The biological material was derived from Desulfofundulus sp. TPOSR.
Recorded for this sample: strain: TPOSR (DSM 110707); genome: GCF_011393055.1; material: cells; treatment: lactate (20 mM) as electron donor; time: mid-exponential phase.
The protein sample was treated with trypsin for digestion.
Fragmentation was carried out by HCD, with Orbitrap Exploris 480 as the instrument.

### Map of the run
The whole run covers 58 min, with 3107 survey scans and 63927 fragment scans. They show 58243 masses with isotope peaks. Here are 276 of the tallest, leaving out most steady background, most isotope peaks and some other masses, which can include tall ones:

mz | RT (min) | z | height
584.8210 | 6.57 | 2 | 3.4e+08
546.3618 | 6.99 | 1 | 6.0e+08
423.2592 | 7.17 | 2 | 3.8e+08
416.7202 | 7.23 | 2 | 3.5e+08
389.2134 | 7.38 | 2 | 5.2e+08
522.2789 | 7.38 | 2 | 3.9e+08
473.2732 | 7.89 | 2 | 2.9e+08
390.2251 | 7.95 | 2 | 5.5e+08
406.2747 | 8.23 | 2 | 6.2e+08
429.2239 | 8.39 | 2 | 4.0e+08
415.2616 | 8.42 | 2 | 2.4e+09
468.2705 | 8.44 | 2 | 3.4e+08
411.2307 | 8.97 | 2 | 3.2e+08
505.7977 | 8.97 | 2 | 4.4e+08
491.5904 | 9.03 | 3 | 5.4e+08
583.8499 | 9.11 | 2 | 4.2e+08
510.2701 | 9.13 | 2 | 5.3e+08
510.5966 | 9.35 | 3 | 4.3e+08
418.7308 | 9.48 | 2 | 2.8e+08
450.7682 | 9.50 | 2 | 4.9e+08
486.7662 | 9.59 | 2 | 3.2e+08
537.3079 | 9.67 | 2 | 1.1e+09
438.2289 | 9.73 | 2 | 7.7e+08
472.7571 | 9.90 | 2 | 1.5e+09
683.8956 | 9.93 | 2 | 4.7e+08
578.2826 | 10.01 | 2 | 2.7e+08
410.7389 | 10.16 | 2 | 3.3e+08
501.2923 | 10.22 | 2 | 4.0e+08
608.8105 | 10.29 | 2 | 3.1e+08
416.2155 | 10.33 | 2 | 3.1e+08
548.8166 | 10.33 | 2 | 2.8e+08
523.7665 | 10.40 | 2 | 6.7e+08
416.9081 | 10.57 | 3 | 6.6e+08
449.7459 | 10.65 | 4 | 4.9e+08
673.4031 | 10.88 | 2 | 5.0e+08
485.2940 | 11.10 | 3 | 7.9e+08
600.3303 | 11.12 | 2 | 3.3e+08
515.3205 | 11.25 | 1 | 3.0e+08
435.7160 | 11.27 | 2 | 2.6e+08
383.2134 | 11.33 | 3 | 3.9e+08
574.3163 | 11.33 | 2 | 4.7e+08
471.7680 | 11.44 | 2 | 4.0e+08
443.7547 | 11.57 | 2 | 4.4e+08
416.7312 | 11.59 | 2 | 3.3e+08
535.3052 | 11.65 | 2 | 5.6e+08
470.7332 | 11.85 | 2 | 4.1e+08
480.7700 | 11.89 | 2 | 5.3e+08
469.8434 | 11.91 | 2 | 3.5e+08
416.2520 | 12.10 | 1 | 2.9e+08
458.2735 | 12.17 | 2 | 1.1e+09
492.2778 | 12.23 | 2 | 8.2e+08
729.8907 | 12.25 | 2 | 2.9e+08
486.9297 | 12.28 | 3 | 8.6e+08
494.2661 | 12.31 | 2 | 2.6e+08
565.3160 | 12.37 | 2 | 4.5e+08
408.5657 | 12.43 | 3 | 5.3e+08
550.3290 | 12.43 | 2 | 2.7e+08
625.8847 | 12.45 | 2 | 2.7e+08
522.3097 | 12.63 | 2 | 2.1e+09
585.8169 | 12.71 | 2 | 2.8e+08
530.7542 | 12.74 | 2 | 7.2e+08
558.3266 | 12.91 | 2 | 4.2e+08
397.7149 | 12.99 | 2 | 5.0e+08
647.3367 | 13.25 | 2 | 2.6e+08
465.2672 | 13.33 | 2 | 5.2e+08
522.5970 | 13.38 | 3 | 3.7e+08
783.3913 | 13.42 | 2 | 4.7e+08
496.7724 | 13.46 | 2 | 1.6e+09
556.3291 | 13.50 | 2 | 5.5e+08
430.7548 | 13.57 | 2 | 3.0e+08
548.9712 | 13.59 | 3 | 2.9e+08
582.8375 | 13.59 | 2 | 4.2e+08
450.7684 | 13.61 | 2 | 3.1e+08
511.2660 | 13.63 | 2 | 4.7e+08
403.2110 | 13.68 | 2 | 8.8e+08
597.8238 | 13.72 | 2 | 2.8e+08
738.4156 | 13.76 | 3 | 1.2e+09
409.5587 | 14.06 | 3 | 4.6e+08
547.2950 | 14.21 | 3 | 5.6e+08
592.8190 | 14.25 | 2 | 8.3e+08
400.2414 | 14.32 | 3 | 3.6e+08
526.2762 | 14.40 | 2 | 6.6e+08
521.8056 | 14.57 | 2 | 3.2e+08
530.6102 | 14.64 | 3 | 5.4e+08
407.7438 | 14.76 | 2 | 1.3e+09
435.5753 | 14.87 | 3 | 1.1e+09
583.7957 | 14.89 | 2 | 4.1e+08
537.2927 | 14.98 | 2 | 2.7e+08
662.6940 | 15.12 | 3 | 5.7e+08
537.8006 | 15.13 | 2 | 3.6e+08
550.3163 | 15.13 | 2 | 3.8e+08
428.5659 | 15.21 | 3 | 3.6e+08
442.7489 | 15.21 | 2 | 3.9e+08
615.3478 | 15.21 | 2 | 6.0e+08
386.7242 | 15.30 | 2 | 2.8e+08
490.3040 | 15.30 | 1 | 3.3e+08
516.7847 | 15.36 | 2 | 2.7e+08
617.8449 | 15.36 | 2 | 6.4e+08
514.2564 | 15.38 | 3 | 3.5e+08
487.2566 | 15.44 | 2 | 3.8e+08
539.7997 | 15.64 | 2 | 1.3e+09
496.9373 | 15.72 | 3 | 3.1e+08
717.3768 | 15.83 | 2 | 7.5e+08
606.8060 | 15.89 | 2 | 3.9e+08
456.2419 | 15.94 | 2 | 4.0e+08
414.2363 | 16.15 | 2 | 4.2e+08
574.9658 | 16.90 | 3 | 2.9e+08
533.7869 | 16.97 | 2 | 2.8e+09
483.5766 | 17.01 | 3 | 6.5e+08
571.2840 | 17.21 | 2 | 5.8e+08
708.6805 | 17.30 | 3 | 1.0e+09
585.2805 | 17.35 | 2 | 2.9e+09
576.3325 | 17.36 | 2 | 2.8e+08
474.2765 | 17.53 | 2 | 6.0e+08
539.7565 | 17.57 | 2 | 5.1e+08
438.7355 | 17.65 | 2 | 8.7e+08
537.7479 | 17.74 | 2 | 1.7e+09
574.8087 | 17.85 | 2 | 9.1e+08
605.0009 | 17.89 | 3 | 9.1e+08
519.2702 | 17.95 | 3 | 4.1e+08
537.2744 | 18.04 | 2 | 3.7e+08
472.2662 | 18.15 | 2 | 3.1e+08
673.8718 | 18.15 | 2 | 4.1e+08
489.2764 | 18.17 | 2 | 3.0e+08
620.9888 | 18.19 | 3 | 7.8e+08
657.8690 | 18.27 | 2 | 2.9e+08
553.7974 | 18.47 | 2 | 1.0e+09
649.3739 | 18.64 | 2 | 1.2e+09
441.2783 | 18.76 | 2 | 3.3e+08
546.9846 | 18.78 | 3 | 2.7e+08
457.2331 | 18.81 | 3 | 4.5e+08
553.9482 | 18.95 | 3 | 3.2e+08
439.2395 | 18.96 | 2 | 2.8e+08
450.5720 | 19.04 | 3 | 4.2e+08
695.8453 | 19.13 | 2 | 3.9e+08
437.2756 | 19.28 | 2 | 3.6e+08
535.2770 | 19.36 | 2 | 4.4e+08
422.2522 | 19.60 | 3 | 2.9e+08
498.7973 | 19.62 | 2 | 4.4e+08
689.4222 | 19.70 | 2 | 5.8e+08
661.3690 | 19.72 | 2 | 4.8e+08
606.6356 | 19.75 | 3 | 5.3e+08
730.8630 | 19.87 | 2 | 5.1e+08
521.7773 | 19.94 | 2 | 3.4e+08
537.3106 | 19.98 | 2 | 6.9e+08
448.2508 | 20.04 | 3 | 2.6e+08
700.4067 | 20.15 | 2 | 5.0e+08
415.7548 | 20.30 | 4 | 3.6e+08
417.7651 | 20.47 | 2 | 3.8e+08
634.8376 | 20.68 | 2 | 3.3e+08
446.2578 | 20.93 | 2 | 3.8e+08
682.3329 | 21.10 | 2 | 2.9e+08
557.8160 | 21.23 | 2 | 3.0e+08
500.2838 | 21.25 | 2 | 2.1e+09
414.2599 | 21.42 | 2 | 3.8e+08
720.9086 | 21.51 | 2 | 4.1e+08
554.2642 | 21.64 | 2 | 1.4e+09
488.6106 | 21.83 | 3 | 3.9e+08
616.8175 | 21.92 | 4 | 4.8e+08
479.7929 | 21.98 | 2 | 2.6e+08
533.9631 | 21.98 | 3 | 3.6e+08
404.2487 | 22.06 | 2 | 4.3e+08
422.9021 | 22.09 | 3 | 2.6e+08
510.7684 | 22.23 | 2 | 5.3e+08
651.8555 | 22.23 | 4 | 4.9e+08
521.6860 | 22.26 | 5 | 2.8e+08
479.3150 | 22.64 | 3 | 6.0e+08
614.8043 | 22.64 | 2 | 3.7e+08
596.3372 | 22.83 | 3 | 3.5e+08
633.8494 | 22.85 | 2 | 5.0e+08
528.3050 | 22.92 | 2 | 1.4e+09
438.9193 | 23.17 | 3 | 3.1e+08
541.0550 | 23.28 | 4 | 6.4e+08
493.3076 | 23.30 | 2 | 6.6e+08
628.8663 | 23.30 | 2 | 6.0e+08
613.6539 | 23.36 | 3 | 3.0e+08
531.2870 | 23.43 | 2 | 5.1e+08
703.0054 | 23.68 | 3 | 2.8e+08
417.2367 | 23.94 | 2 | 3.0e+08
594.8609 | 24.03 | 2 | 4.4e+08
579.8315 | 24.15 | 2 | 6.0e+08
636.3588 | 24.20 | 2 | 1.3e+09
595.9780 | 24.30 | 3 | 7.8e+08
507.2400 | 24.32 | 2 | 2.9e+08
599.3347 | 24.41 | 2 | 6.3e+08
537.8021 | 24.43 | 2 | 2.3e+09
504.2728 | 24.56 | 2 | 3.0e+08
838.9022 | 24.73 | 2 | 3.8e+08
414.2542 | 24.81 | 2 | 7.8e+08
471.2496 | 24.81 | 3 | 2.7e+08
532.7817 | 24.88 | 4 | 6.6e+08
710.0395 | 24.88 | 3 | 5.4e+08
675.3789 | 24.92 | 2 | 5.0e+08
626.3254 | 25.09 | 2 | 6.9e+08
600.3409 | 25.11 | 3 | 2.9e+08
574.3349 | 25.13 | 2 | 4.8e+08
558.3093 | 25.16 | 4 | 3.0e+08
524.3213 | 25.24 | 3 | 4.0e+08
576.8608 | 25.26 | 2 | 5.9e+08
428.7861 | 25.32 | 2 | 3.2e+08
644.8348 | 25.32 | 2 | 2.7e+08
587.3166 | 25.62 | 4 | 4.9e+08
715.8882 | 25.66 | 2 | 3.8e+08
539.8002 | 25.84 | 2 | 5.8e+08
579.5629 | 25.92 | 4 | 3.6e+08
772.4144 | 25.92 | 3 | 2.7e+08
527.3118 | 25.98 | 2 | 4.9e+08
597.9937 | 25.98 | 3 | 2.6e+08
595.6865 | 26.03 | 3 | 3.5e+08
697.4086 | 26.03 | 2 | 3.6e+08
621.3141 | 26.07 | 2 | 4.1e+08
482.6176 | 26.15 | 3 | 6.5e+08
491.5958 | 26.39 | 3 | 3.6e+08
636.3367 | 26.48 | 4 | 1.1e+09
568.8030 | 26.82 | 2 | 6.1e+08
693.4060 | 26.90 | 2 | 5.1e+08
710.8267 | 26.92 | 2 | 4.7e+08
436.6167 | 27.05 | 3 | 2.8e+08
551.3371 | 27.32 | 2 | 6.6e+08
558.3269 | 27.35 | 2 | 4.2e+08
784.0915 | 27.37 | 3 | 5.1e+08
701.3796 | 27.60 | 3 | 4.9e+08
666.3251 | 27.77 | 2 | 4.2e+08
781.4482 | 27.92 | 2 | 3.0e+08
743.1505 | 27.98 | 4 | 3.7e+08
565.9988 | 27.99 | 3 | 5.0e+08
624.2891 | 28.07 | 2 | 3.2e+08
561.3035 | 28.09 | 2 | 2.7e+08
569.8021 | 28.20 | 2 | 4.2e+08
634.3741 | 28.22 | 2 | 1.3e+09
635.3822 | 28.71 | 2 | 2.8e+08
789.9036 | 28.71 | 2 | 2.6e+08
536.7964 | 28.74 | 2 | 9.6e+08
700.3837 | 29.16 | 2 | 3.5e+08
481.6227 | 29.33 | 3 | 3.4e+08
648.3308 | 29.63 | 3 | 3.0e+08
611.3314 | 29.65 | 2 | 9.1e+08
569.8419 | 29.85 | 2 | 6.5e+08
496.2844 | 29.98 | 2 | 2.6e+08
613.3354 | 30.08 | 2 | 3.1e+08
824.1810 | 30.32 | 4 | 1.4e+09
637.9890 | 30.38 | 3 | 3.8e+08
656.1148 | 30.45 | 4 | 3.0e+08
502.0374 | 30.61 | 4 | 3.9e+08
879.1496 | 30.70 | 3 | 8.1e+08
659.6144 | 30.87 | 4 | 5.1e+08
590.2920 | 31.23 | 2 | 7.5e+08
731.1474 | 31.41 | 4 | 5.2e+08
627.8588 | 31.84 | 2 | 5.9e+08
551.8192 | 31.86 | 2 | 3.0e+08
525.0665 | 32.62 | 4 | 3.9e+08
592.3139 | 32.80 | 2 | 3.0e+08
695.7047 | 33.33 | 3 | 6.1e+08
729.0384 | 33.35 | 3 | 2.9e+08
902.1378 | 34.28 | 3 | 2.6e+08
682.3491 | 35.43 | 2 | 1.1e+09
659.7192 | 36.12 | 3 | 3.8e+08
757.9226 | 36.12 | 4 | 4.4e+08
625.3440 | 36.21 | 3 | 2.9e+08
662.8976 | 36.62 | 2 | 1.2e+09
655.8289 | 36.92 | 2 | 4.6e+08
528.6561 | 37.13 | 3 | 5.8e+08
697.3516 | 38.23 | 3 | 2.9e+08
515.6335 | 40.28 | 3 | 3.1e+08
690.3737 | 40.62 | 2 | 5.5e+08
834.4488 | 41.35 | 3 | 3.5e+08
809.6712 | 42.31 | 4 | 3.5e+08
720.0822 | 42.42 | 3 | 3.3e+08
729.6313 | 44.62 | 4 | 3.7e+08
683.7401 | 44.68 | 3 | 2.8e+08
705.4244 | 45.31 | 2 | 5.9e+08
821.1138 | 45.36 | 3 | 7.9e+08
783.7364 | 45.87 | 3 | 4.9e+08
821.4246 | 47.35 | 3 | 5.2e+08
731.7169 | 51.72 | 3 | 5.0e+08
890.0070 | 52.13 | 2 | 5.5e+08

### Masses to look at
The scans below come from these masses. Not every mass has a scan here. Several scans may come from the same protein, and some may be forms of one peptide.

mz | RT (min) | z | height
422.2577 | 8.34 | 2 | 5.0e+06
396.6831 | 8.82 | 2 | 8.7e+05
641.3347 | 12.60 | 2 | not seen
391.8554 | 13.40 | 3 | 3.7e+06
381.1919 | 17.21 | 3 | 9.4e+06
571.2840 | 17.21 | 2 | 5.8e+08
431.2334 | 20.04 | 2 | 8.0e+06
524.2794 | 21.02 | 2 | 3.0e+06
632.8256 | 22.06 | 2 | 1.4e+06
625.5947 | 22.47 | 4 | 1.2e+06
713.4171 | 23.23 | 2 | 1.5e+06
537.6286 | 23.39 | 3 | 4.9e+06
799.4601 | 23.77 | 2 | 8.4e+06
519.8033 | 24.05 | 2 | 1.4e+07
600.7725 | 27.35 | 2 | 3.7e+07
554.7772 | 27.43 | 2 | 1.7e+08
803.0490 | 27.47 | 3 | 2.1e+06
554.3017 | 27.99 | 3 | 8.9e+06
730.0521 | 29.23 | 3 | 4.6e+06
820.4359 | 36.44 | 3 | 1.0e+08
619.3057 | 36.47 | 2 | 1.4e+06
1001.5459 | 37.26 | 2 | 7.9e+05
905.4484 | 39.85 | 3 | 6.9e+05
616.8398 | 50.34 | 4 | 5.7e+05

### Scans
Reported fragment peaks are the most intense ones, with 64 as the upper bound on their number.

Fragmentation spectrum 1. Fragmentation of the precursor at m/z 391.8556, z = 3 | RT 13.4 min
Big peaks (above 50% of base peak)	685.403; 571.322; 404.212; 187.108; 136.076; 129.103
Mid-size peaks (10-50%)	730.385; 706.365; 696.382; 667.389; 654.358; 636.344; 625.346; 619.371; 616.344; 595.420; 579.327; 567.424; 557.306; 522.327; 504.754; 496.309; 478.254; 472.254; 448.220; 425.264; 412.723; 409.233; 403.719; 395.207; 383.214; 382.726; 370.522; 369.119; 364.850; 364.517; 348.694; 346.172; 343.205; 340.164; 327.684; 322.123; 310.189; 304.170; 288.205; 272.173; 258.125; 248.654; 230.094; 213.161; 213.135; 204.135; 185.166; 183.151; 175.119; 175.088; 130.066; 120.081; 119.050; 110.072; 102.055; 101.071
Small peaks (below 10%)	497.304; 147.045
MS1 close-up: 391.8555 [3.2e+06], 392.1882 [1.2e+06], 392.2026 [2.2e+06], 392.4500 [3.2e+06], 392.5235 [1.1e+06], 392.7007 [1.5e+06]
Fragment assignments: 175.119 y(1)+ +R | 288.205 y(2)+ +I | 425.264 y(3)+ +H | 213.135 y(3)++ | 248.654 y(4)++ +A | 625.346 y(5)+ +E | 696.382 y(6)+ +A | 348.694 y(6)++ | 412.723 y(7)++ +Q | 304.170 y(5)-H2O++ | 403.719 y(7)-H2O++ | 404.212 y(7)-NH3++ | 504.754 y(8)-H2O++ | 322.123 a(2)+ | 370.522 prec-CH4SO+++ | 101.071 imm(Q) | 102.055 imm(E) | 110.072 imm(H)
Peptide: M(+15.99)W(+15.99)QAEAHIR [highly likely, 90%]

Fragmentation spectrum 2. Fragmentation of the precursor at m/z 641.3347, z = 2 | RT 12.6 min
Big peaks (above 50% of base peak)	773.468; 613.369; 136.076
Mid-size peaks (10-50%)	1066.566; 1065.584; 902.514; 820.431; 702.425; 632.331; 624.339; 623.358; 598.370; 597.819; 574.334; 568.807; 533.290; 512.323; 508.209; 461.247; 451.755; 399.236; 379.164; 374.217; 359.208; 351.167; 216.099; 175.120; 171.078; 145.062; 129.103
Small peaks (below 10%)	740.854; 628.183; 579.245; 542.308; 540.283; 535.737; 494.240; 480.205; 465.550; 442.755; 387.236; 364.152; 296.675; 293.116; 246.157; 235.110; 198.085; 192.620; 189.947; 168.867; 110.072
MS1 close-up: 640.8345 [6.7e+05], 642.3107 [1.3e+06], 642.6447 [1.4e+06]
Fragment assignments: 175.120 y(1)+ +R | 246.157 y(2)+ +A | 374.217 y(3)+ +Q | 461.247 y(4)+ +S | 574.334 y(5)+ +L | 702.425 y(6)+ +K | 773.468 y(7)+ +A | 387.236 y(7)++ | 902.514 y(8)+ +E | 451.755 y(8)++ | 1065.584 y(9)+ +Y | 533.290 y(9)++ | 568.807 y(10)++ +A | 145.062 b(2)+ +SG | 216.099 b(3)+ +A | 379.164 b(4)+ +Y | 508.209 b(5)+ +E | 579.245 b(6)+ +A | 820.431 b(8)+ +KL | 442.755 y(8)-H2O++ | 198.085 b(3)-H2O+ | 351.167 a(4)+ | 632.331 prec-NH3++ | 235.110 internal AY | 293.116 internal YE | 364.152 internal AYE | 136.076 imm(Y)
Peptide: SGAYEAKLSQAR with an M+1 precursor [almost certain, 99%]

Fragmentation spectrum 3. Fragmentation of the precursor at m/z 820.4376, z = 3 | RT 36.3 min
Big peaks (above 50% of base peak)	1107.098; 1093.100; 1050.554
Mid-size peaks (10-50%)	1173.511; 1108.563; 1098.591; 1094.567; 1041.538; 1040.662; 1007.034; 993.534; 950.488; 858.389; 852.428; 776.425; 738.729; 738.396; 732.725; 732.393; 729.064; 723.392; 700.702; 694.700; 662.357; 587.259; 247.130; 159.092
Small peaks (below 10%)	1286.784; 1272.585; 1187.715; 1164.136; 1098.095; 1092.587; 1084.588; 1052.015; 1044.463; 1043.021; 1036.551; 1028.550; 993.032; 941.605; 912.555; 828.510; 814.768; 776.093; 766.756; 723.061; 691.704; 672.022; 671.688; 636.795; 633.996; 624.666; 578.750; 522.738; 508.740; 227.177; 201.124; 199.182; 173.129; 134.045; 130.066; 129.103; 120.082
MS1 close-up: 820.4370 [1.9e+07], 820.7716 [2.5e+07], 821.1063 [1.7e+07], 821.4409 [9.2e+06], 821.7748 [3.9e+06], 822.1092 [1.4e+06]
Fragment assignments: none
Peptide: unknown

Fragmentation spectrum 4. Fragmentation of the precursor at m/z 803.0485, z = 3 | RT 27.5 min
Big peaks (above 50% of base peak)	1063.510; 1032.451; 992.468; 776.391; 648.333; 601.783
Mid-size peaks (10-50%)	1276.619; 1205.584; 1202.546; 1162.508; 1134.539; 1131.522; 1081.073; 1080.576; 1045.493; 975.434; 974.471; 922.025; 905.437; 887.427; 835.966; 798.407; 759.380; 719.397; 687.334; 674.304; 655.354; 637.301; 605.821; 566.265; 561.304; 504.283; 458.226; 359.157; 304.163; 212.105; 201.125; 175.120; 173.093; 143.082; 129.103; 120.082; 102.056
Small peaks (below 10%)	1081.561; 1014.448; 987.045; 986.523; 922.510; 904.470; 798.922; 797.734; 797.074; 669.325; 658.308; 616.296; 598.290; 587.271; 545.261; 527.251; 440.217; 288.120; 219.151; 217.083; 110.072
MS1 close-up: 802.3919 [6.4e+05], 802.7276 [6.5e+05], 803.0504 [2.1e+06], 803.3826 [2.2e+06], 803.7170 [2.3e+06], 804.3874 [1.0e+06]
Fragment assignments: 175.120 y(1)+ +R | 304.163 y(2)+ +E | 504.283 y(4)+ +TV | 561.304 y(5)+ +G | 648.333 y(6)+ +S | 776.391 y(7)+ +Q | 905.437 y(8)+ +E | 992.468 y(9)+ +S | 1063.510 y(10)+ +A | 1134.539 y(11)+ +A | 1205.584 y(12)+ +A | 1276.619 y(13)+ +A | 173.093 b(2)+ +AT | 359.157 b(4)+ +GE | 458.226 b(5)+ +V | 545.261 b(6)+ +S | 616.296 b(7)+ +A | 687.334 b(8)+ +A | 1032.451 b(11)+ +SQ(+0.98)E | 1131.522 b(12)+ +V | 887.427 y(8)-H2O+ | 975.434 y(9)-NH3+ | 1045.493 y(10)-H2O+ | 212.105 b(3)-H2O+ | 440.217 b(5)-H2O+ | 527.251 b(6)-H2O+ | 598.290 b(7)-H2O+ | 669.325 b(8)-H2O+ | 1014.448 b(11)-H2O+ | 143.082 internal AA | 201.125 internal TV | 217.083 internal SQ(+0.98) | 288.120 internal TGE | 102.056 imm(E)
Peptide: ATGEVSAASQ(+0.98)EVAAAASEQSGTVER [highly likely, 95%]

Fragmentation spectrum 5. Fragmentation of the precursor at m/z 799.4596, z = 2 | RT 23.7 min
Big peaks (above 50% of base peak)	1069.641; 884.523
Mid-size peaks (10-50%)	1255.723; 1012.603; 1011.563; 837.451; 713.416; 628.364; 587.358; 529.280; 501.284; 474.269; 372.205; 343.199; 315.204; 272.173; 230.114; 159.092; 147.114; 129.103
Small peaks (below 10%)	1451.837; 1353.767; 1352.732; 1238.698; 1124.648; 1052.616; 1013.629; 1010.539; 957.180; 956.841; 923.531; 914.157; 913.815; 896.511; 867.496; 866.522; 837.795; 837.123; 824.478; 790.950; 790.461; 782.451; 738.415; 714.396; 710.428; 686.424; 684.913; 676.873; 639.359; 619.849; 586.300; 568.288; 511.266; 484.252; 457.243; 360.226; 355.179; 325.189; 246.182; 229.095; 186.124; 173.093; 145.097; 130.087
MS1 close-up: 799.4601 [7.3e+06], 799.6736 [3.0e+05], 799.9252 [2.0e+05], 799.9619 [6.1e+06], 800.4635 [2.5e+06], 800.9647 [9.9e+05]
Fragment assignments: 147.114 y(1)+ +K | 246.182 y(2)+ +V | 360.226 y(3)+ +N | 474.269 y(4)+ +N | 587.358 y(5)+ +I | 686.424 y(6)+ +V | 884.523 y(8)+ +PT | 1069.641 y(10)+ +GK | 1255.723 y(11)+ +W | 628.364 y(11)++ | 684.913 y(12)++ +L | 713.416 y(13)++ +G | 173.093 b(2)+ +TA | 230.114 b(3)+ +G | 343.199 b(4)+ +L | 529.280 b(5)+ +W | 586.300 b(6)+ +G | 714.396 b(7)+ +K | 1011.563 b(10)+ +PTV | 1124.648 b(11)+ +I | 1238.698 b(12)+ +N | 619.849 b(12)++ | 1352.732 b(13)+ +N | 676.873 b(13)++ | 129.103 y(1)-H2O+ | 130.087 y(1)-NH3+ | 457.243 y(4)-NH3+ | 867.496 y(8)-NH3+ | 1052.616 y(10)-NH3+ | 325.189 b(4)-H2O+ | 511.266 b(5)-H2O+ | 568.288 b(6)-H2O+ | 145.097 a(2)+ | 315.204 a(4)+ | 501.284 a(5)+ | 790.461 prec-H2O++ | 790.950 prec-NH3++ | 186.124 internal GK | 229.095 internal NN | 372.205 internal WGK | 159.092 imm(W)
Peptide: TAGLWGKPTVINNVK [almost certain, 99%]

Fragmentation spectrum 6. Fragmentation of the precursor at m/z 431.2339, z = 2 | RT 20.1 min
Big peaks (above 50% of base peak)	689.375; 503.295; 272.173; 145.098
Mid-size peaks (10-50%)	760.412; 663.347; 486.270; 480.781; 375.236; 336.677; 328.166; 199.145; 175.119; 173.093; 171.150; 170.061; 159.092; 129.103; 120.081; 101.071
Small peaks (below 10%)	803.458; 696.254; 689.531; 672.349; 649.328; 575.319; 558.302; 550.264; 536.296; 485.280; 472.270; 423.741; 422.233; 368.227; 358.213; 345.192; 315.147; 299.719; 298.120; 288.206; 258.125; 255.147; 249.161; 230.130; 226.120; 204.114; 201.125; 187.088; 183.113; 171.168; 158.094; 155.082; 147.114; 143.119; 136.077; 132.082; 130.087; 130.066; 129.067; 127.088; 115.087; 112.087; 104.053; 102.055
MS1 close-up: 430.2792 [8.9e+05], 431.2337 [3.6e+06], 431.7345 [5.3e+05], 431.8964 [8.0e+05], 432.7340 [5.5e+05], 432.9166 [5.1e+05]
Fragment assignments: 175.119 y(1)+ +R | 288.206 y(2)+ +L | 375.236 y(3)+ +S | 503.295 y(4)+ +Q | 689.375 y(5)+ +W | 345.192 y(5)++ | 760.412 y(6)+ +A | 173.093 b(2)+ +TA | 158.094 y(1)-NH3+ | 358.213 y(3)-NH3+ | 485.280 y(4)-H2O+ | 486.270 y(4)-NH3+ | 672.349 y(5)-NH3+ | 336.677 y(5)-NH3++ | 155.082 b(2)-H2O+ | 145.098 a(2)+ | 422.233 prec-H2O++ | 183.113 internal SL-H2O | 201.125 internal SL | 230.130 internal AW-CO | 258.125 internal AW | 315.147 internal WQ | 101.071 imm(Q) | 112.087 imm(R-NH3) | 159.092 imm(W)
Peptide: TAWQSLR [almost certain, 99%]

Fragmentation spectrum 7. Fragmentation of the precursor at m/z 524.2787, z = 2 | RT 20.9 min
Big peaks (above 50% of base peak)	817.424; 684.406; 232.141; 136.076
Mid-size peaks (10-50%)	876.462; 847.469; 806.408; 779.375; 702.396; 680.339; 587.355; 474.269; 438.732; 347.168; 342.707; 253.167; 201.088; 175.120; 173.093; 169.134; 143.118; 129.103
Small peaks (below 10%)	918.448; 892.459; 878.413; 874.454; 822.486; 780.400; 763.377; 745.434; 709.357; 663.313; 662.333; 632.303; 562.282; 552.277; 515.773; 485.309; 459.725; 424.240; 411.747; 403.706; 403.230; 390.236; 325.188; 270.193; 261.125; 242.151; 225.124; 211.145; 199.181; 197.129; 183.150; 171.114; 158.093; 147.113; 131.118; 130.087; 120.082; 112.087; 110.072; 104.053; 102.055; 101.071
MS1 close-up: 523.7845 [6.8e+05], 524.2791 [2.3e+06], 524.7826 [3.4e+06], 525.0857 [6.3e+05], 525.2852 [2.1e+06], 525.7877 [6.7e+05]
Fragment assignments: 175.120 y(1)+ +R | 403.230 y(3)+ +VE | 474.269 y(4)+ +A | 587.355 y(5)+ +L | 684.406 y(6)+ +P | 342.707 y(6)++ | 847.469 y(7)+ +Y | 424.240 y(7)++ | 201.088 b(2)+ +AE | 158.093 y(1)-NH3+ | 173.093 a(2)+ | 143.118 internal AV-CO | 171.114 internal AV | 183.150 internal PL-CO | 211.145 internal PL | 261.125 internal YP | 102.055 imm(E) | 112.087 imm(R-NH3) | 136.076 imm(Y)
Peptide: AEYPLAVER [almost certain, 99%]

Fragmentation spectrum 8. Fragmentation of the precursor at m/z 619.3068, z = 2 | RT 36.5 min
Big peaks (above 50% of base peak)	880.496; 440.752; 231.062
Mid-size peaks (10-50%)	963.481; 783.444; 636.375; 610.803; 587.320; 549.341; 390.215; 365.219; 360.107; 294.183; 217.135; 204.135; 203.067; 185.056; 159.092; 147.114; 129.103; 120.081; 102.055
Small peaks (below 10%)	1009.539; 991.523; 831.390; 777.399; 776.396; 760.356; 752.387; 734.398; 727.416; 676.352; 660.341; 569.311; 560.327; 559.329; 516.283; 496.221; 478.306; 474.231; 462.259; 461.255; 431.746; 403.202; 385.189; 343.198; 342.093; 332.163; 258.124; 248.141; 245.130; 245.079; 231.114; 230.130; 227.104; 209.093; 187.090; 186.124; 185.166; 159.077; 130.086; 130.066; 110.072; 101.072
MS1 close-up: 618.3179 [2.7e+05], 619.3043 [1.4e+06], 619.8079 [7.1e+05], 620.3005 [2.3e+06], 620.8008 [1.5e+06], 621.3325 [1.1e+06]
Fragment assignments: none
Peptide: no reliable match
A peptide near this m/z would explain some peaks: DDEPFSALAFK, charge 2, m/z 620.30; its peaks: 147.114 y(1)+ | 231.062 b(2)+ | 294.183 y(2)+ | 360.107 b(3)+ | 365.219 y(3)+ | 478.306 y(4)+ | 549.341 y(5)+ | 636.375 y(6)+ | 783.444 y(7)+ | 880.496 y(8)+ | 1009.539 y(9)+

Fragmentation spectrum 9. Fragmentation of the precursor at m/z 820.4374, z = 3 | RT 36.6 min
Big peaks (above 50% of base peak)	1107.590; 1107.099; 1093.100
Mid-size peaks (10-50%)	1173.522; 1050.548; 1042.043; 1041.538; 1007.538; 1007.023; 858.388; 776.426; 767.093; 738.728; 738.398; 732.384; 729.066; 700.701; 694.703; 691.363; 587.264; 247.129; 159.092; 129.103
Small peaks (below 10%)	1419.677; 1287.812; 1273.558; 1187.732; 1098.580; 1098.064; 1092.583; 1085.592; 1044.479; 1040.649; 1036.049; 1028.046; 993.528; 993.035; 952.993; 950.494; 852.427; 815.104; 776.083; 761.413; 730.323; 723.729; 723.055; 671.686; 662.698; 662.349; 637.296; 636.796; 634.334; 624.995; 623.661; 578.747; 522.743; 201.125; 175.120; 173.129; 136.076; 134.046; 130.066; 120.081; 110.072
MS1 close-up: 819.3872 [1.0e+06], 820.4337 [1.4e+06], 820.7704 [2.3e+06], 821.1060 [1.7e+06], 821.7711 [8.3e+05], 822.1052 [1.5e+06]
Fragment assignments: none
Peptide: unidentified

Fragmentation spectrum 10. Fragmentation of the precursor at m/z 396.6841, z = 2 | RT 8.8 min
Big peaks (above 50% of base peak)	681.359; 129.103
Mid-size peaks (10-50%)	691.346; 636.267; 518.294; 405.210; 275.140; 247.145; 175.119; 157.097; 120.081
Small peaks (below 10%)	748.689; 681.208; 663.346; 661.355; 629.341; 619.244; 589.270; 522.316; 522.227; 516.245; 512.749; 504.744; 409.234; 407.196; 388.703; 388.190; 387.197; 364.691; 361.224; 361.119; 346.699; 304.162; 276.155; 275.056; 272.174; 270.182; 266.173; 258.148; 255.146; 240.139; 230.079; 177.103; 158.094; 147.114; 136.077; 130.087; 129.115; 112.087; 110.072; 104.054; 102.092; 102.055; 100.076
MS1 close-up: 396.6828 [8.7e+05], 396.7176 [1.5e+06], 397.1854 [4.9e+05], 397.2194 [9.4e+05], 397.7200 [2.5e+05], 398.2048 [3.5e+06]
Fragment assignments: 147.114 y(1)+ +K | 276.155 y(2)+ +E | 407.196 y(3)+ +M | 522.227 y(4)+ +D | 636.267 y(5)+ +N | 157.097 b(2)+ +GV | 130.087 y(1)-NH3+ | 258.148 y(2)-H2O+ | 619.244 y(5)-NH3+ | 129.103 a(2)+ | 361.119 internal NDM | 102.055 imm(E) | 104.054 imm(M)
Peptide: GVNDMEK [almost certain, 99%]

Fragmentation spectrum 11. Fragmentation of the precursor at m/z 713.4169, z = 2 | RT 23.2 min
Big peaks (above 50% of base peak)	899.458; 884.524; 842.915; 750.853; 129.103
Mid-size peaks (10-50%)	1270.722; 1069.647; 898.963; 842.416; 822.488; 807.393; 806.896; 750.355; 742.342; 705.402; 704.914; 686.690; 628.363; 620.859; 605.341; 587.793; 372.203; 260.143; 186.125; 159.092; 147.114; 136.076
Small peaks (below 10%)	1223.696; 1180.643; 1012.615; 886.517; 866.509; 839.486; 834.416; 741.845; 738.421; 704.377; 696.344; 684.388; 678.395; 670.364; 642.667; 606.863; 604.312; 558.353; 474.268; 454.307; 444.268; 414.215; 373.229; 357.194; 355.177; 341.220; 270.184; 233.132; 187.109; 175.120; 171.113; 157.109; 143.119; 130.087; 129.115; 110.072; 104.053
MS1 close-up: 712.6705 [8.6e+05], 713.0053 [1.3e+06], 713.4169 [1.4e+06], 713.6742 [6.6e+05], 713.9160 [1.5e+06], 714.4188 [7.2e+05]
Relative to scan 5, this peptide measures about 172.09 Da lighter. The peaks in common include scan 5's y(1)+, y(4)+, y(8)+, y(10)+ and y(11)++. Moved by the same mass: scan 5's b(4)+ to 171.113 (b(2)+ here), b(5)+ to 357.194 (b(3)+ here), b(6)+ to 414.215 (b(4)+ here), b(10)+ to 839.486 (b(8)+ here), b(13)+ to 1180.643 (b(11)+ here).
Fragment assignments: 147.114 y(1)+ +K | 474.268 y(4)+ +NNV | 884.524 y(8)+ | 1012.615 y(9)+ +K | 1069.647 y(10)+ +G | 628.363 y(11)++ +W | 171.113 b(2)+ +GL | 357.194 b(3)+ +W | 414.215 b(4)+ +G | 839.486 b(8)+ | 1180.643 b(11)+ +INN | 129.103 y(1)-H2O+ | 130.087 y(1)-NH3+ | 866.509 y(8)-H2O+ | 143.119 a(2)+ | 372.203 internal WGK | 159.092 imm(W)
Peptide: GLWGKPTVINNVK [almost certain, 99%]

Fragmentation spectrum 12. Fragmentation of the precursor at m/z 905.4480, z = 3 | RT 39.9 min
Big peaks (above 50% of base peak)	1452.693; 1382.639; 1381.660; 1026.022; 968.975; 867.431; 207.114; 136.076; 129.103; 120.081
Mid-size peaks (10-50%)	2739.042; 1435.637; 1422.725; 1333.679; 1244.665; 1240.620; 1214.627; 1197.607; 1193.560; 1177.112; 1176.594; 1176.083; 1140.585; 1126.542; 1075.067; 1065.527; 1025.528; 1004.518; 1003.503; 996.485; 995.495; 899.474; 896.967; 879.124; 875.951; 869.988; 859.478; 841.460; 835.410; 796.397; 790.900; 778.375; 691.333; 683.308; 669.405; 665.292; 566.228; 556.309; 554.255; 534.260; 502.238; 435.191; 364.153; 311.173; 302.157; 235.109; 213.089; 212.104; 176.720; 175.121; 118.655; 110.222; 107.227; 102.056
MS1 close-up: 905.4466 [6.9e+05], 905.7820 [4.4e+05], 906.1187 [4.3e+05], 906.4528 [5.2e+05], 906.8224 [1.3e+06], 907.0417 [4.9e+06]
Fragment assignments: 175.121 y(1)+ +R | 1126.542 y(9)+ | 1381.660 y(12)+ +PSA | 691.333 y(12)++ | 1452.693 y(13)+ +A | 790.900 y(14)++ +K | 875.951 y(16)++ +GL | 968.975 y(18)++ +GE | 1025.528 y(19)++ +L | 1075.067 y(20)++ +V | 1140.585 y(21)++ +M | 1176.083 y(22)++ +A | 1240.620 y(23)++ +E | 235.109 b(2)+ +AY | 364.153 b(3)+ +E | 435.191 b(4)+ +A | 566.228 b(5)+ +M | 665.292 b(6)+ +V | 778.375 b(7)+ +L | 835.410 b(8)+ +G | 1333.679 b(13)+ | 1435.637 y(13)-NH3+ | 867.431 y(16)-NH3++ | 1244.665 b(12)-H2O+ | 207.114 a(2)+ | 302.157 internal AMV | 102.056 imm(E) | 136.076 imm(Y) | 1026.022 y(19)++ 13C | 1176.594 y(22)++ 13C
Peptide: AYEAMVLGEGLKAPSAM(+15.99)QALEEAYR [almost certain, 99%]

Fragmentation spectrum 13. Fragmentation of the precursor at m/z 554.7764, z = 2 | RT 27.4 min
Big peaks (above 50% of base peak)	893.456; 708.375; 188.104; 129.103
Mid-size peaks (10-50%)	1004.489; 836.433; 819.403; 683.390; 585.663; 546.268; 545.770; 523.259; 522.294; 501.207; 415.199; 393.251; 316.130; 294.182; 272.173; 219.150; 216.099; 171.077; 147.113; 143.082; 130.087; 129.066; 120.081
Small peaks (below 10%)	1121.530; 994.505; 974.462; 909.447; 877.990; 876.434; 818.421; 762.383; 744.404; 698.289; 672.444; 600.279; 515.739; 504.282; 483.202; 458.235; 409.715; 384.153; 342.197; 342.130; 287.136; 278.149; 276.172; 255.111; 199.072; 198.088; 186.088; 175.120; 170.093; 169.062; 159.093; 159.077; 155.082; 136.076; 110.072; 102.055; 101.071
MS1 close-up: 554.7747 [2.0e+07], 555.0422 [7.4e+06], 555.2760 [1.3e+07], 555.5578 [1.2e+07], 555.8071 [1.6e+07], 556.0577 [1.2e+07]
Fragment assignments: 147.113 y(1)+ +K | 294.182 y(2)+ +F | 393.251 y(3)+ +V | 522.294 y(4)+ +E | 708.375 y(5)+ +W | 836.433 y(6)+ +Q | 893.456 y(7)+ +G | 994.505 y(8)+ +T | 216.099 b(2)+ +NT | 129.103 y(1)-H2O+ | 130.087 y(1)-NH3+ | 276.172 y(2)-H2O+ | 504.282 y(4)-H2O+ | 818.421 y(6)-H2O+ | 819.403 y(6)-NH3+ | 409.715 y(6)-H2O++ | 876.434 y(7)-NH3+ | 198.088 b(2)-H2O+ | 199.072 b(2)-NH3+ | 255.111 b(3)-H2O+ | 384.153 b(4)-NH3+ | 698.289 b(6)-H2O+ | 188.104 a(2)+ | 545.770 prec-H2O++ | 546.268 prec-NH3++ | 159.077 internal TG | 186.088 internal GQ | 287.136 internal TGQ | 316.130 internal WE | 415.199 internal WEV | 101.071 imm(Q) | 102.055 imm(E) | 120.081 imm(F) | 159.093 imm(W)
Peptide: NTGQWEVFK [almost certain, 99%]

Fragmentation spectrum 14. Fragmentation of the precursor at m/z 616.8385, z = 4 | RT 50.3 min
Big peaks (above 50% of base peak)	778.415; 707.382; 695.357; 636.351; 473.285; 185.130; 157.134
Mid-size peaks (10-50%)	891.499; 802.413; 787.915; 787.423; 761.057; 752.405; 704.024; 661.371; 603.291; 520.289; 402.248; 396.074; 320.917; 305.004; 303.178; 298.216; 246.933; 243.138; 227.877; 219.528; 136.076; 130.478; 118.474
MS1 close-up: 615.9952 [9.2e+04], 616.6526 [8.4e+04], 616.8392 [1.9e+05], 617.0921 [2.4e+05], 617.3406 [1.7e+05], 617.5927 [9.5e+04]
Fragment assignments: 303.178 y(3)+ +GAR | 402.248 y(4)+ +V | 473.285 y(5)+ +A | 636.351 y(6)+ +Y | 707.382 y(7)+ +A | 778.415 y(8)+ +A | 891.499 y(9)+ +I | 185.130 b(2)+ +AI | 298.216 b(3)+ +L | 695.357 b(13)++ | 787.423 b(15)++ +LA | 157.134 a(2)+ | 136.076 imm(Y)
Peptide: AILESNPHEVLEGLAIAAYAVGAR [highly likely, 90%]

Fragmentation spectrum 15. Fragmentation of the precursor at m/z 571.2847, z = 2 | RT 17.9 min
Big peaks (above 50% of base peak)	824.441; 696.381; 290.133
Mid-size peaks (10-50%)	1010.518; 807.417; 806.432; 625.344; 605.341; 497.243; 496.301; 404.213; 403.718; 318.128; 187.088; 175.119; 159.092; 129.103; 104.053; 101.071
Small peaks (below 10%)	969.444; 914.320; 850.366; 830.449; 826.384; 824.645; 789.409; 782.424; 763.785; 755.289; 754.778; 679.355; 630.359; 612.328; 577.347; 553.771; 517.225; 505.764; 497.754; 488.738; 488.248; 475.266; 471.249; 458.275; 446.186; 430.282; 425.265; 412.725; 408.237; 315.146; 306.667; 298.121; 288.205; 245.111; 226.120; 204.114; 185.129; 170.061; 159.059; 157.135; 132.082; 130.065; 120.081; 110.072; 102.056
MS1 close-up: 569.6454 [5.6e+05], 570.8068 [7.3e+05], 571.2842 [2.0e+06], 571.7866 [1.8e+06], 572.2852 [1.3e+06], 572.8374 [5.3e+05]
Compared with scan 1, this peptide measures about 31.99 Da lighter. Recurring here: scan 1's y(1)+, y(2)+, y(3)+, y(5)+, y(6)+ and y(7)++.
Fragment assignments: 175.119 y(1)+ +R | 288.205 y(2)+ +I | 425.265 y(3)+ +H | 496.301 y(4)+ +A | 625.344 y(5)+ +E | 696.381 y(6)+ +A | 824.441 y(7)+ +Q | 412.725 y(7)++ | 1010.518 y(8)+ +W | 505.764 y(8)++ | 318.128 b(2)+ +MW | 446.186 b(3)+ +Q | 517.225 b(4)+ +A | 408.237 y(3)-NH3+ | 679.355 y(6)-NH3+ | 806.432 y(7)-H2O+ | 807.417 y(7)-NH3+ | 403.718 y(7)-H2O++ | 404.213 y(7)-NH3++ | 290.133 a(2)+ | 315.146 internal WQ | 101.071 imm(Q) | 102.056 imm(E) | 104.053 imm(M) | 110.072 imm(H) | 159.092 imm(W)
Peptide: MWQAEAHIR [almost certain, 99%]
Apparently also in the isolation window: RSTIFPQM(+15.99)IGHTLAVHDGRK, charge 4, m/z 570.81; its peaks: 458.275 b(4)+ | 475.266 y(4)+ | 605.341 b(5)+ | 612.328 y(5)+

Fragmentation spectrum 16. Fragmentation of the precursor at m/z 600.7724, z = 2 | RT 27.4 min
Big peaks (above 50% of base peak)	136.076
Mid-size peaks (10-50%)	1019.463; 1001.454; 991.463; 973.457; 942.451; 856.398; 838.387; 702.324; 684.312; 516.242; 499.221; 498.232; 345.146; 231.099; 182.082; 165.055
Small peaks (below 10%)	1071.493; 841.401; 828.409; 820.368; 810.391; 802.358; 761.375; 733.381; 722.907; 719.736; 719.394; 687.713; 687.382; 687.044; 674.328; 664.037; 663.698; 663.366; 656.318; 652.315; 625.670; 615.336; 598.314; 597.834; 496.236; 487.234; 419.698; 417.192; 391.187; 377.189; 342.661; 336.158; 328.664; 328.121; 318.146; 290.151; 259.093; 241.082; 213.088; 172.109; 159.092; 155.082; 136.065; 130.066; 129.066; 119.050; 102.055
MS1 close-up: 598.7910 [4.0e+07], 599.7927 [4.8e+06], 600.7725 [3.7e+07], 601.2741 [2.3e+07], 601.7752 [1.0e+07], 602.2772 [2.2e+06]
Fragment assignments: 182.082 y(1)+ +Y | 345.146 y(2)+ +Y | 499.221 y(4)+ +PG | 841.401 y(6)+ +RW | 942.451 y(7)+ +T | 1071.493 y(8)+ +E | 259.093 b(2)+ +EE | 516.242 b(4)+ +TR | 702.324 b(5)+ +W | 856.398 b(7)+ +PG | 1019.463 b(8)+ +Y | 241.082 b(2)-H2O+ | 498.232 b(4)-H2O+ | 684.312 b(5)-H2O+ | 342.661 b(5)-H2O++ | 391.187 b(6)-H2O++ | 838.387 b(7)-H2O+ | 419.698 b(7)-H2O++ | 1001.454 b(8)-H2O+ | 102.055 a(1)+ | 231.099 a(2)+ | 674.328 a(5)+ | 828.409 a(7)+ | 991.463 a(8)+ | 155.082 internal PG | 318.146 internal PGY | 136.076 imm(Y) | 159.092 imm(W)
Peptide: EETRWPGYY [almost certain, 99%]

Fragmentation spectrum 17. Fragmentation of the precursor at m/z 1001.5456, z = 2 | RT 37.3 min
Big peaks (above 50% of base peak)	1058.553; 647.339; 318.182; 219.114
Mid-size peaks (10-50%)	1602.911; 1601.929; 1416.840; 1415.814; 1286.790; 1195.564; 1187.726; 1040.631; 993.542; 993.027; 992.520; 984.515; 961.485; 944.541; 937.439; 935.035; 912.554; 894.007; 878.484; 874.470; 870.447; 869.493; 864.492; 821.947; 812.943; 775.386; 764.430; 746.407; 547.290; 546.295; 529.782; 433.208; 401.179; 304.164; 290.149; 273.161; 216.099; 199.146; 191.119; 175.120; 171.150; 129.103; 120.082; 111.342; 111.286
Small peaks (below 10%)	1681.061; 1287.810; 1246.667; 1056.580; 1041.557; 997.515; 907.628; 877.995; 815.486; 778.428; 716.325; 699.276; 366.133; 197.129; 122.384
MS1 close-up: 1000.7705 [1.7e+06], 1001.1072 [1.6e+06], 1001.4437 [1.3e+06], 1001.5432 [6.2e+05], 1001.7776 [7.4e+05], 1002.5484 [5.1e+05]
Fragment assignments: none
Peptide: unidentified

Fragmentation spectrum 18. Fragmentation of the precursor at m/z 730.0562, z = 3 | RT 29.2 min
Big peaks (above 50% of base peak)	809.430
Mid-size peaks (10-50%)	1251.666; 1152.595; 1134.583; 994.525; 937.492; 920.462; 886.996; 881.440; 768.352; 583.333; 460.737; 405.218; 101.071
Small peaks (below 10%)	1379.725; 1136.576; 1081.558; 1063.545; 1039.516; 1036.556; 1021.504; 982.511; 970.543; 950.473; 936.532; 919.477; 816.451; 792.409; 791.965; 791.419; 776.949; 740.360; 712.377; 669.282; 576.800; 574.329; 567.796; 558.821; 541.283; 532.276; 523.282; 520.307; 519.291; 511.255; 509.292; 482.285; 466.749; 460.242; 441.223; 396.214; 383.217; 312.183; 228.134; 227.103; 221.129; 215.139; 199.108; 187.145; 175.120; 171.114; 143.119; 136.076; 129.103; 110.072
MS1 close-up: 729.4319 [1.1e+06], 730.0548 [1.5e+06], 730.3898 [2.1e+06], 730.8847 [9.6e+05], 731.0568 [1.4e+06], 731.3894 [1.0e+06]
Fragment assignments: none
Peptide: not identified

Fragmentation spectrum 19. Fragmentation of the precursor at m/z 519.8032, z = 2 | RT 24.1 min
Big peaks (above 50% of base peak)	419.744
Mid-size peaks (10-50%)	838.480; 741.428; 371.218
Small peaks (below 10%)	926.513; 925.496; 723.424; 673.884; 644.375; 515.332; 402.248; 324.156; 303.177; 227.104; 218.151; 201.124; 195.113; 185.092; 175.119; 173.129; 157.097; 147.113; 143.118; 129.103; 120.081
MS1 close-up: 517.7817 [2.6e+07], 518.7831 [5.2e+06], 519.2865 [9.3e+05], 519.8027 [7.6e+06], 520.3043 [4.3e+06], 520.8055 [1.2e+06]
Fragment assignments: 175.119 y(1)+ +R | 644.375 y(6)+ | 741.428 y(7)+ +P | 371.218 y(7)++ | 838.480 y(8)+ +P | 419.744 y(8)++ | 201.124 b(2)+ +LS | 173.129 a(2)+ | 157.097 internal SP-CO | 185.092 internal SP | 195.113 internal PP
Peptide: LSPPGLVAER [almost certain, 99%]

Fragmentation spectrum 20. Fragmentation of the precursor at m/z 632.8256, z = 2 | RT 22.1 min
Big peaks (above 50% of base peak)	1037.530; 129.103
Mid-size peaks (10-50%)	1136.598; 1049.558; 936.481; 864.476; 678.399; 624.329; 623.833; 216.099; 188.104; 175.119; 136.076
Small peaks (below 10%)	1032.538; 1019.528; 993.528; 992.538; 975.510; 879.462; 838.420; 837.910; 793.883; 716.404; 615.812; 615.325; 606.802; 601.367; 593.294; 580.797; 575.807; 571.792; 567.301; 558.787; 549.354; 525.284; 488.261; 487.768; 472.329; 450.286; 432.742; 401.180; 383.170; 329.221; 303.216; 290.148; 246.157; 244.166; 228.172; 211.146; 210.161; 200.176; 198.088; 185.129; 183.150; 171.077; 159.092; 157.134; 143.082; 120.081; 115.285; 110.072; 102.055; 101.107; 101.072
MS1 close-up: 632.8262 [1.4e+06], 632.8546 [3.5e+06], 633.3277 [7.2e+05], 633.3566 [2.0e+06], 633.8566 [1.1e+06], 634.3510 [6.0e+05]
Compared with scan 13, this peptide measures about 156.10 Da heavier. Shared peaks include that scan's b(2)+. Moved by the same mass: that scan's y(1)+ to 303.216 (y(2)+ here), y(2)+ to 450.286 (y(3)+ here), y(3)+ to 549.354 (y(4)+ here), y(4)+ to 678.399 (y(5)+ here), y(5)+ to 864.476 (y(6)+ here).
Fragment assignments: 175.119 y(1)+ +R | 303.216 y(2)+ +K | 450.286 y(3)+ +F | 549.354 y(4)+ +V | 678.399 y(5)+ +E | 864.476 y(6)+ +W | 432.742 y(6)++ | 992.538 y(7)+ +Q | 1049.558 y(8)+ +G | 525.284 y(8)++ | 575.807 y(9)++ +T | 216.099 b(2)+ +NT | 401.180 b(4)+ +GQ | 975.510 y(7)-NH3+ | 487.768 y(7)-H2O++ | 488.261 y(7)-NH3++ | 1032.538 y(8)-NH3+ | 198.088 b(2)-H2O+ | 383.170 b(4)-H2O+ | 188.104 a(2)+ | 101.072 imm(Q) | 101.107 imm(K) | 102.055 imm(E) | 120.081 imm(F) | 159.092 imm(W)
Peptide: NTGQWEVFKR [almost certain, 99%]

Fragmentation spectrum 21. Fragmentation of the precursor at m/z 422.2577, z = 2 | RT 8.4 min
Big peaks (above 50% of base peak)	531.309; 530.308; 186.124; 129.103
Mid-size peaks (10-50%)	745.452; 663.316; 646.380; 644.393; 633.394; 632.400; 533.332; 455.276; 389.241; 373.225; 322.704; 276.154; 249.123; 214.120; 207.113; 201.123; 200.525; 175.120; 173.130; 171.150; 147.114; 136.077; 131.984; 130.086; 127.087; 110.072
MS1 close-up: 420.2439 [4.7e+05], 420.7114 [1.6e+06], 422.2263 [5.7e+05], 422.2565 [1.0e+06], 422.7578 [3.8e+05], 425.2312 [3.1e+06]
Fragment assignments: none
Peptide: unassigned

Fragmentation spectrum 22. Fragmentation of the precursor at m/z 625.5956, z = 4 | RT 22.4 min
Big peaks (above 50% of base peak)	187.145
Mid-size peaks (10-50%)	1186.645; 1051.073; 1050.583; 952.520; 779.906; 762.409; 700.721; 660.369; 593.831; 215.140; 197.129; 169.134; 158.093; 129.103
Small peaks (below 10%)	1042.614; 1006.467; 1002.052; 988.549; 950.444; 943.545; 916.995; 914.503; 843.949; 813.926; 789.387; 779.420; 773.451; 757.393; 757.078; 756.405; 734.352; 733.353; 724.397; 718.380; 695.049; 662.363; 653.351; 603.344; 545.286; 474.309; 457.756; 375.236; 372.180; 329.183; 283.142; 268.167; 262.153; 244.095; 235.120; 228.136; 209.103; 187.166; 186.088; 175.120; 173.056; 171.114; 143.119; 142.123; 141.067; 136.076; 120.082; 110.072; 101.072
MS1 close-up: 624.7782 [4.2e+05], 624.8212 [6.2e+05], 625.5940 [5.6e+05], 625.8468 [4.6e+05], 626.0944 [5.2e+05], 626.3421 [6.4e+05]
Fragment assignments: 175.120 y(1)+ +R | 262.153 y(2)+ +S | 375.236 y(3)+ +I | 474.309 y(4)+ +V | 603.344 y(5)+ +E | 660.369 y(6)+ +G | 773.451 y(7)+ +L | 988.549 y(9)+ +NT | 1186.645 y(11)+ +PT | 593.831 y(11)++ | 662.363 y(12)++ +H | 779.420 y(14)++ +PH | 916.995 y(16)++ +FK | 952.520 y(17)++ +A | 1002.052 y(18)++ +V | 1050.583 y(19)++ +P | 700.721 y(19)+++ | 724.397 y(20)+++ +A | 762.409 y(21)+++ +N | 215.140 b(2)+ +TI | 329.183 b(3)+ +N | 756.405 b(14)++ | 158.093 y(1)-NH3+ | 653.351 y(12)-H2O++ | 197.129 b(2)-H2O+ | 187.145 a(2)+ | 143.119 internal VA-CO | 171.114 internal VA | 186.088 internal NA | 228.136 internal IN | 235.120 internal PH | 268.167 internal APV | 283.142 internal NAP | 372.180 internal PHH | 110.072 imm(H) | 120.082 imm(F)
Peptide: TINAPVAFKPHHPTNTLGEVISR [almost certain, 99%]

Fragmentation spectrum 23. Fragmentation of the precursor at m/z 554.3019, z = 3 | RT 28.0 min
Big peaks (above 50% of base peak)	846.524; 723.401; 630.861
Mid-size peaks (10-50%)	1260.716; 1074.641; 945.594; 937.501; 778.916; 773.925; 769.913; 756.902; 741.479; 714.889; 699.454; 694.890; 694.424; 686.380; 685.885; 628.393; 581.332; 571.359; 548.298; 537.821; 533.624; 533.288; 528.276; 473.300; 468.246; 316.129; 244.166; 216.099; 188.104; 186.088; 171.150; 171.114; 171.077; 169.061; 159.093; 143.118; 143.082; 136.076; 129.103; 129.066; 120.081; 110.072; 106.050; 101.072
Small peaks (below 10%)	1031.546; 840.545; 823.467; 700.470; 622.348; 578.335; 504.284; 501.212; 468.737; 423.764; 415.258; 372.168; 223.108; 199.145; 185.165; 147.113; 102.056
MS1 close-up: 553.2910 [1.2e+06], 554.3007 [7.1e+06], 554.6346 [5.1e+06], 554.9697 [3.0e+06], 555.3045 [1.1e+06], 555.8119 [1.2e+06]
Compared with scan 20, this peptide measures about 396.25 Da heavier. Shared peaks include scan 20's b(2)+. Shifted by that mass: that scan's y(1)+ to 571.359 (y(5)+ here), y(2)+ to 699.454 (y(6)+ here), y(3)+ to 846.524 (y(7)+ here), y(4)+ to 945.594 (y(8)+ here), y(5)+ to 1074.641 (y(9)+ here).
Fragment assignments: 106.050 y(1)+ +S | 415.258 y(4)+ +PVI | 571.359 y(5)+ +R | 699.454 y(6)+ +K | 846.524 y(7)+ +F | 423.764 y(7)++ | 945.594 y(8)+ +V | 473.300 y(8)++ | 1074.641 y(9)+ +E | 537.821 y(9)++ | 1260.716 y(10)+ +W | 630.861 y(10)++ | 694.890 y(11)++ +Q | 723.401 y(12)++ +G | 773.925 y(13)++ +T | 216.099 b(2)+ +NT | 622.348 y(10)-NH3++ | 685.885 y(11)-H2O++ | 686.380 y(11)-NH3++ | 714.889 y(12)-NH3++ | 769.913 b(13)-NH3++ | 188.104 a(2)+ | 548.298 prec-H2O+++ | 186.088 internal GQ | 316.129 internal WE | 372.168 internal GQW | 501.212 internal GQWE | 504.284 internal EVFK | 101.072 imm(Q) | 102.056 imm(E) | 120.081 imm(F) | 159.093 imm(W)
Peptide: NTGQWEVFKRPVIS [almost certain, 99%]

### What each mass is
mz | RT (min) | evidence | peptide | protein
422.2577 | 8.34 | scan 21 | no label | -
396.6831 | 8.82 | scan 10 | GVNDMEK | Methyl-accepting chemotaxis protein (A0A1M6AH07)
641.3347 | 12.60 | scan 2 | SGAYEAKLSQAR with an M+1 precursor | UPF0145 protein SAMN02745219_00962 (A0A1M6DLC1)
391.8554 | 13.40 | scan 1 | M(+15.99)W(+15.99)QAEAHIR | Adenylylsulfate reductase subunit A (A0A1M6L506)
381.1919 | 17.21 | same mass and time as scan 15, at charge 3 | MWQAEAHIR | Adenylylsulfate reductase subunit A (A0A1M6L506)
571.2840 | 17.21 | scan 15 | MWQAEAHIR | Adenylylsulfate reductase subunit A (A0A1M6L506)
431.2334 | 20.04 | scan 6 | TAWQSLR | NADH-quinone oxidoreductase subunit F (A0A1M6G3T9)
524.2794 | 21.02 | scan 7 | AEYPLAVER | NADH-quinone oxidoreductase subunit F (A0A1M6G3T9)
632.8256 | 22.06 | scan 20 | NTGQWEVFKR | Adenylylsulfate reductase subunit A (A0A1M6L506)
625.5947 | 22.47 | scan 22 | TINAPVAFKPHHPTNTLGEVISR | gpmI
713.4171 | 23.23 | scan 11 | GLWGKPTVINNVK | NADH-quinone oxidoreductase subunit F (A0A1M6G3T9)
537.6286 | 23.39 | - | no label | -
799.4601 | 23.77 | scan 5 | TAGLWGKPTVINNVK | NADH-quinone oxidoreductase subunit F (A0A1M6G3T9)
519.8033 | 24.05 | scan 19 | LSPPGLVAER | a variant or close relative of NADH-quinone oxidoreductase subunit F (A0A1M6G3T9)
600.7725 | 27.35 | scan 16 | EETRWPGYY | Adenylylsulfate reductase subunit A (A0A1M6L506)
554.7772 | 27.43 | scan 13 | NTGQWEVFK | Adenylylsulfate reductase subunit A (A0A1M6L506)
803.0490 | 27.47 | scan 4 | ATGEVSAASQ(+0.98)EVAAAASEQSGTVER | Methyl-accepting chemotaxis protein (A0A1M6AH07)
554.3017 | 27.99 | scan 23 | NTGQWEVFKRPVIS | Adenylylsulfate reductase subunit A (A0A1M6L506)
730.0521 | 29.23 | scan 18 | no label | -
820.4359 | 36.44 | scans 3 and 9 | no label | -
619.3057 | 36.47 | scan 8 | no label | -
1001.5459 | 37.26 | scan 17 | no label | -
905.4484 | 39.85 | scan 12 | AYEAMVLGEGLKAPSAM(+15.99)QALEEAYR | gpmI
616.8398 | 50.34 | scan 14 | AILESNPHEVLEGLAIAAYAVGAR | NADH-quinone oxidoreductase subunit F (A0A1M6G3T9)

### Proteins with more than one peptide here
- Scans 1, 13, 15, 16, 20 and 23: 5 peptides of Adenylylsulfate reductase subunit A (SAMN02745219_03058, A0A1M6L506, Desulfofundulus thermosubterraneus). These scans cover residues 565-573, 579-587 and 611-624 of its 627 residues.
- Scans 4 and 10: 2 peptides of Methyl-accepting chemotaxis protein (SAMN02745219_00141, A0A1M6AH07, Desulfofundulus thermosubterraneus). These scans cover residues 533-539 and 578-602 of its 627 residues.
- Scans 5, 6, 7, 11, 14 and 19: 6 peptides of NADH-quinone oxidoreductase subunit F (SAMN02745219_01617, A0A1M6G3T9, Desulfofundulus thermosubterraneus) or of its close relatives.
- Scans 12 and 22: 2 peptides of 2,3-bisphosphoglycerate-independent phosphoglycerate mutase (gpmI, A0A1M6C4R3, Desulfofundulus thermosubterraneus). These scans cover residues 203-227 and 301-323 of its 515 residues.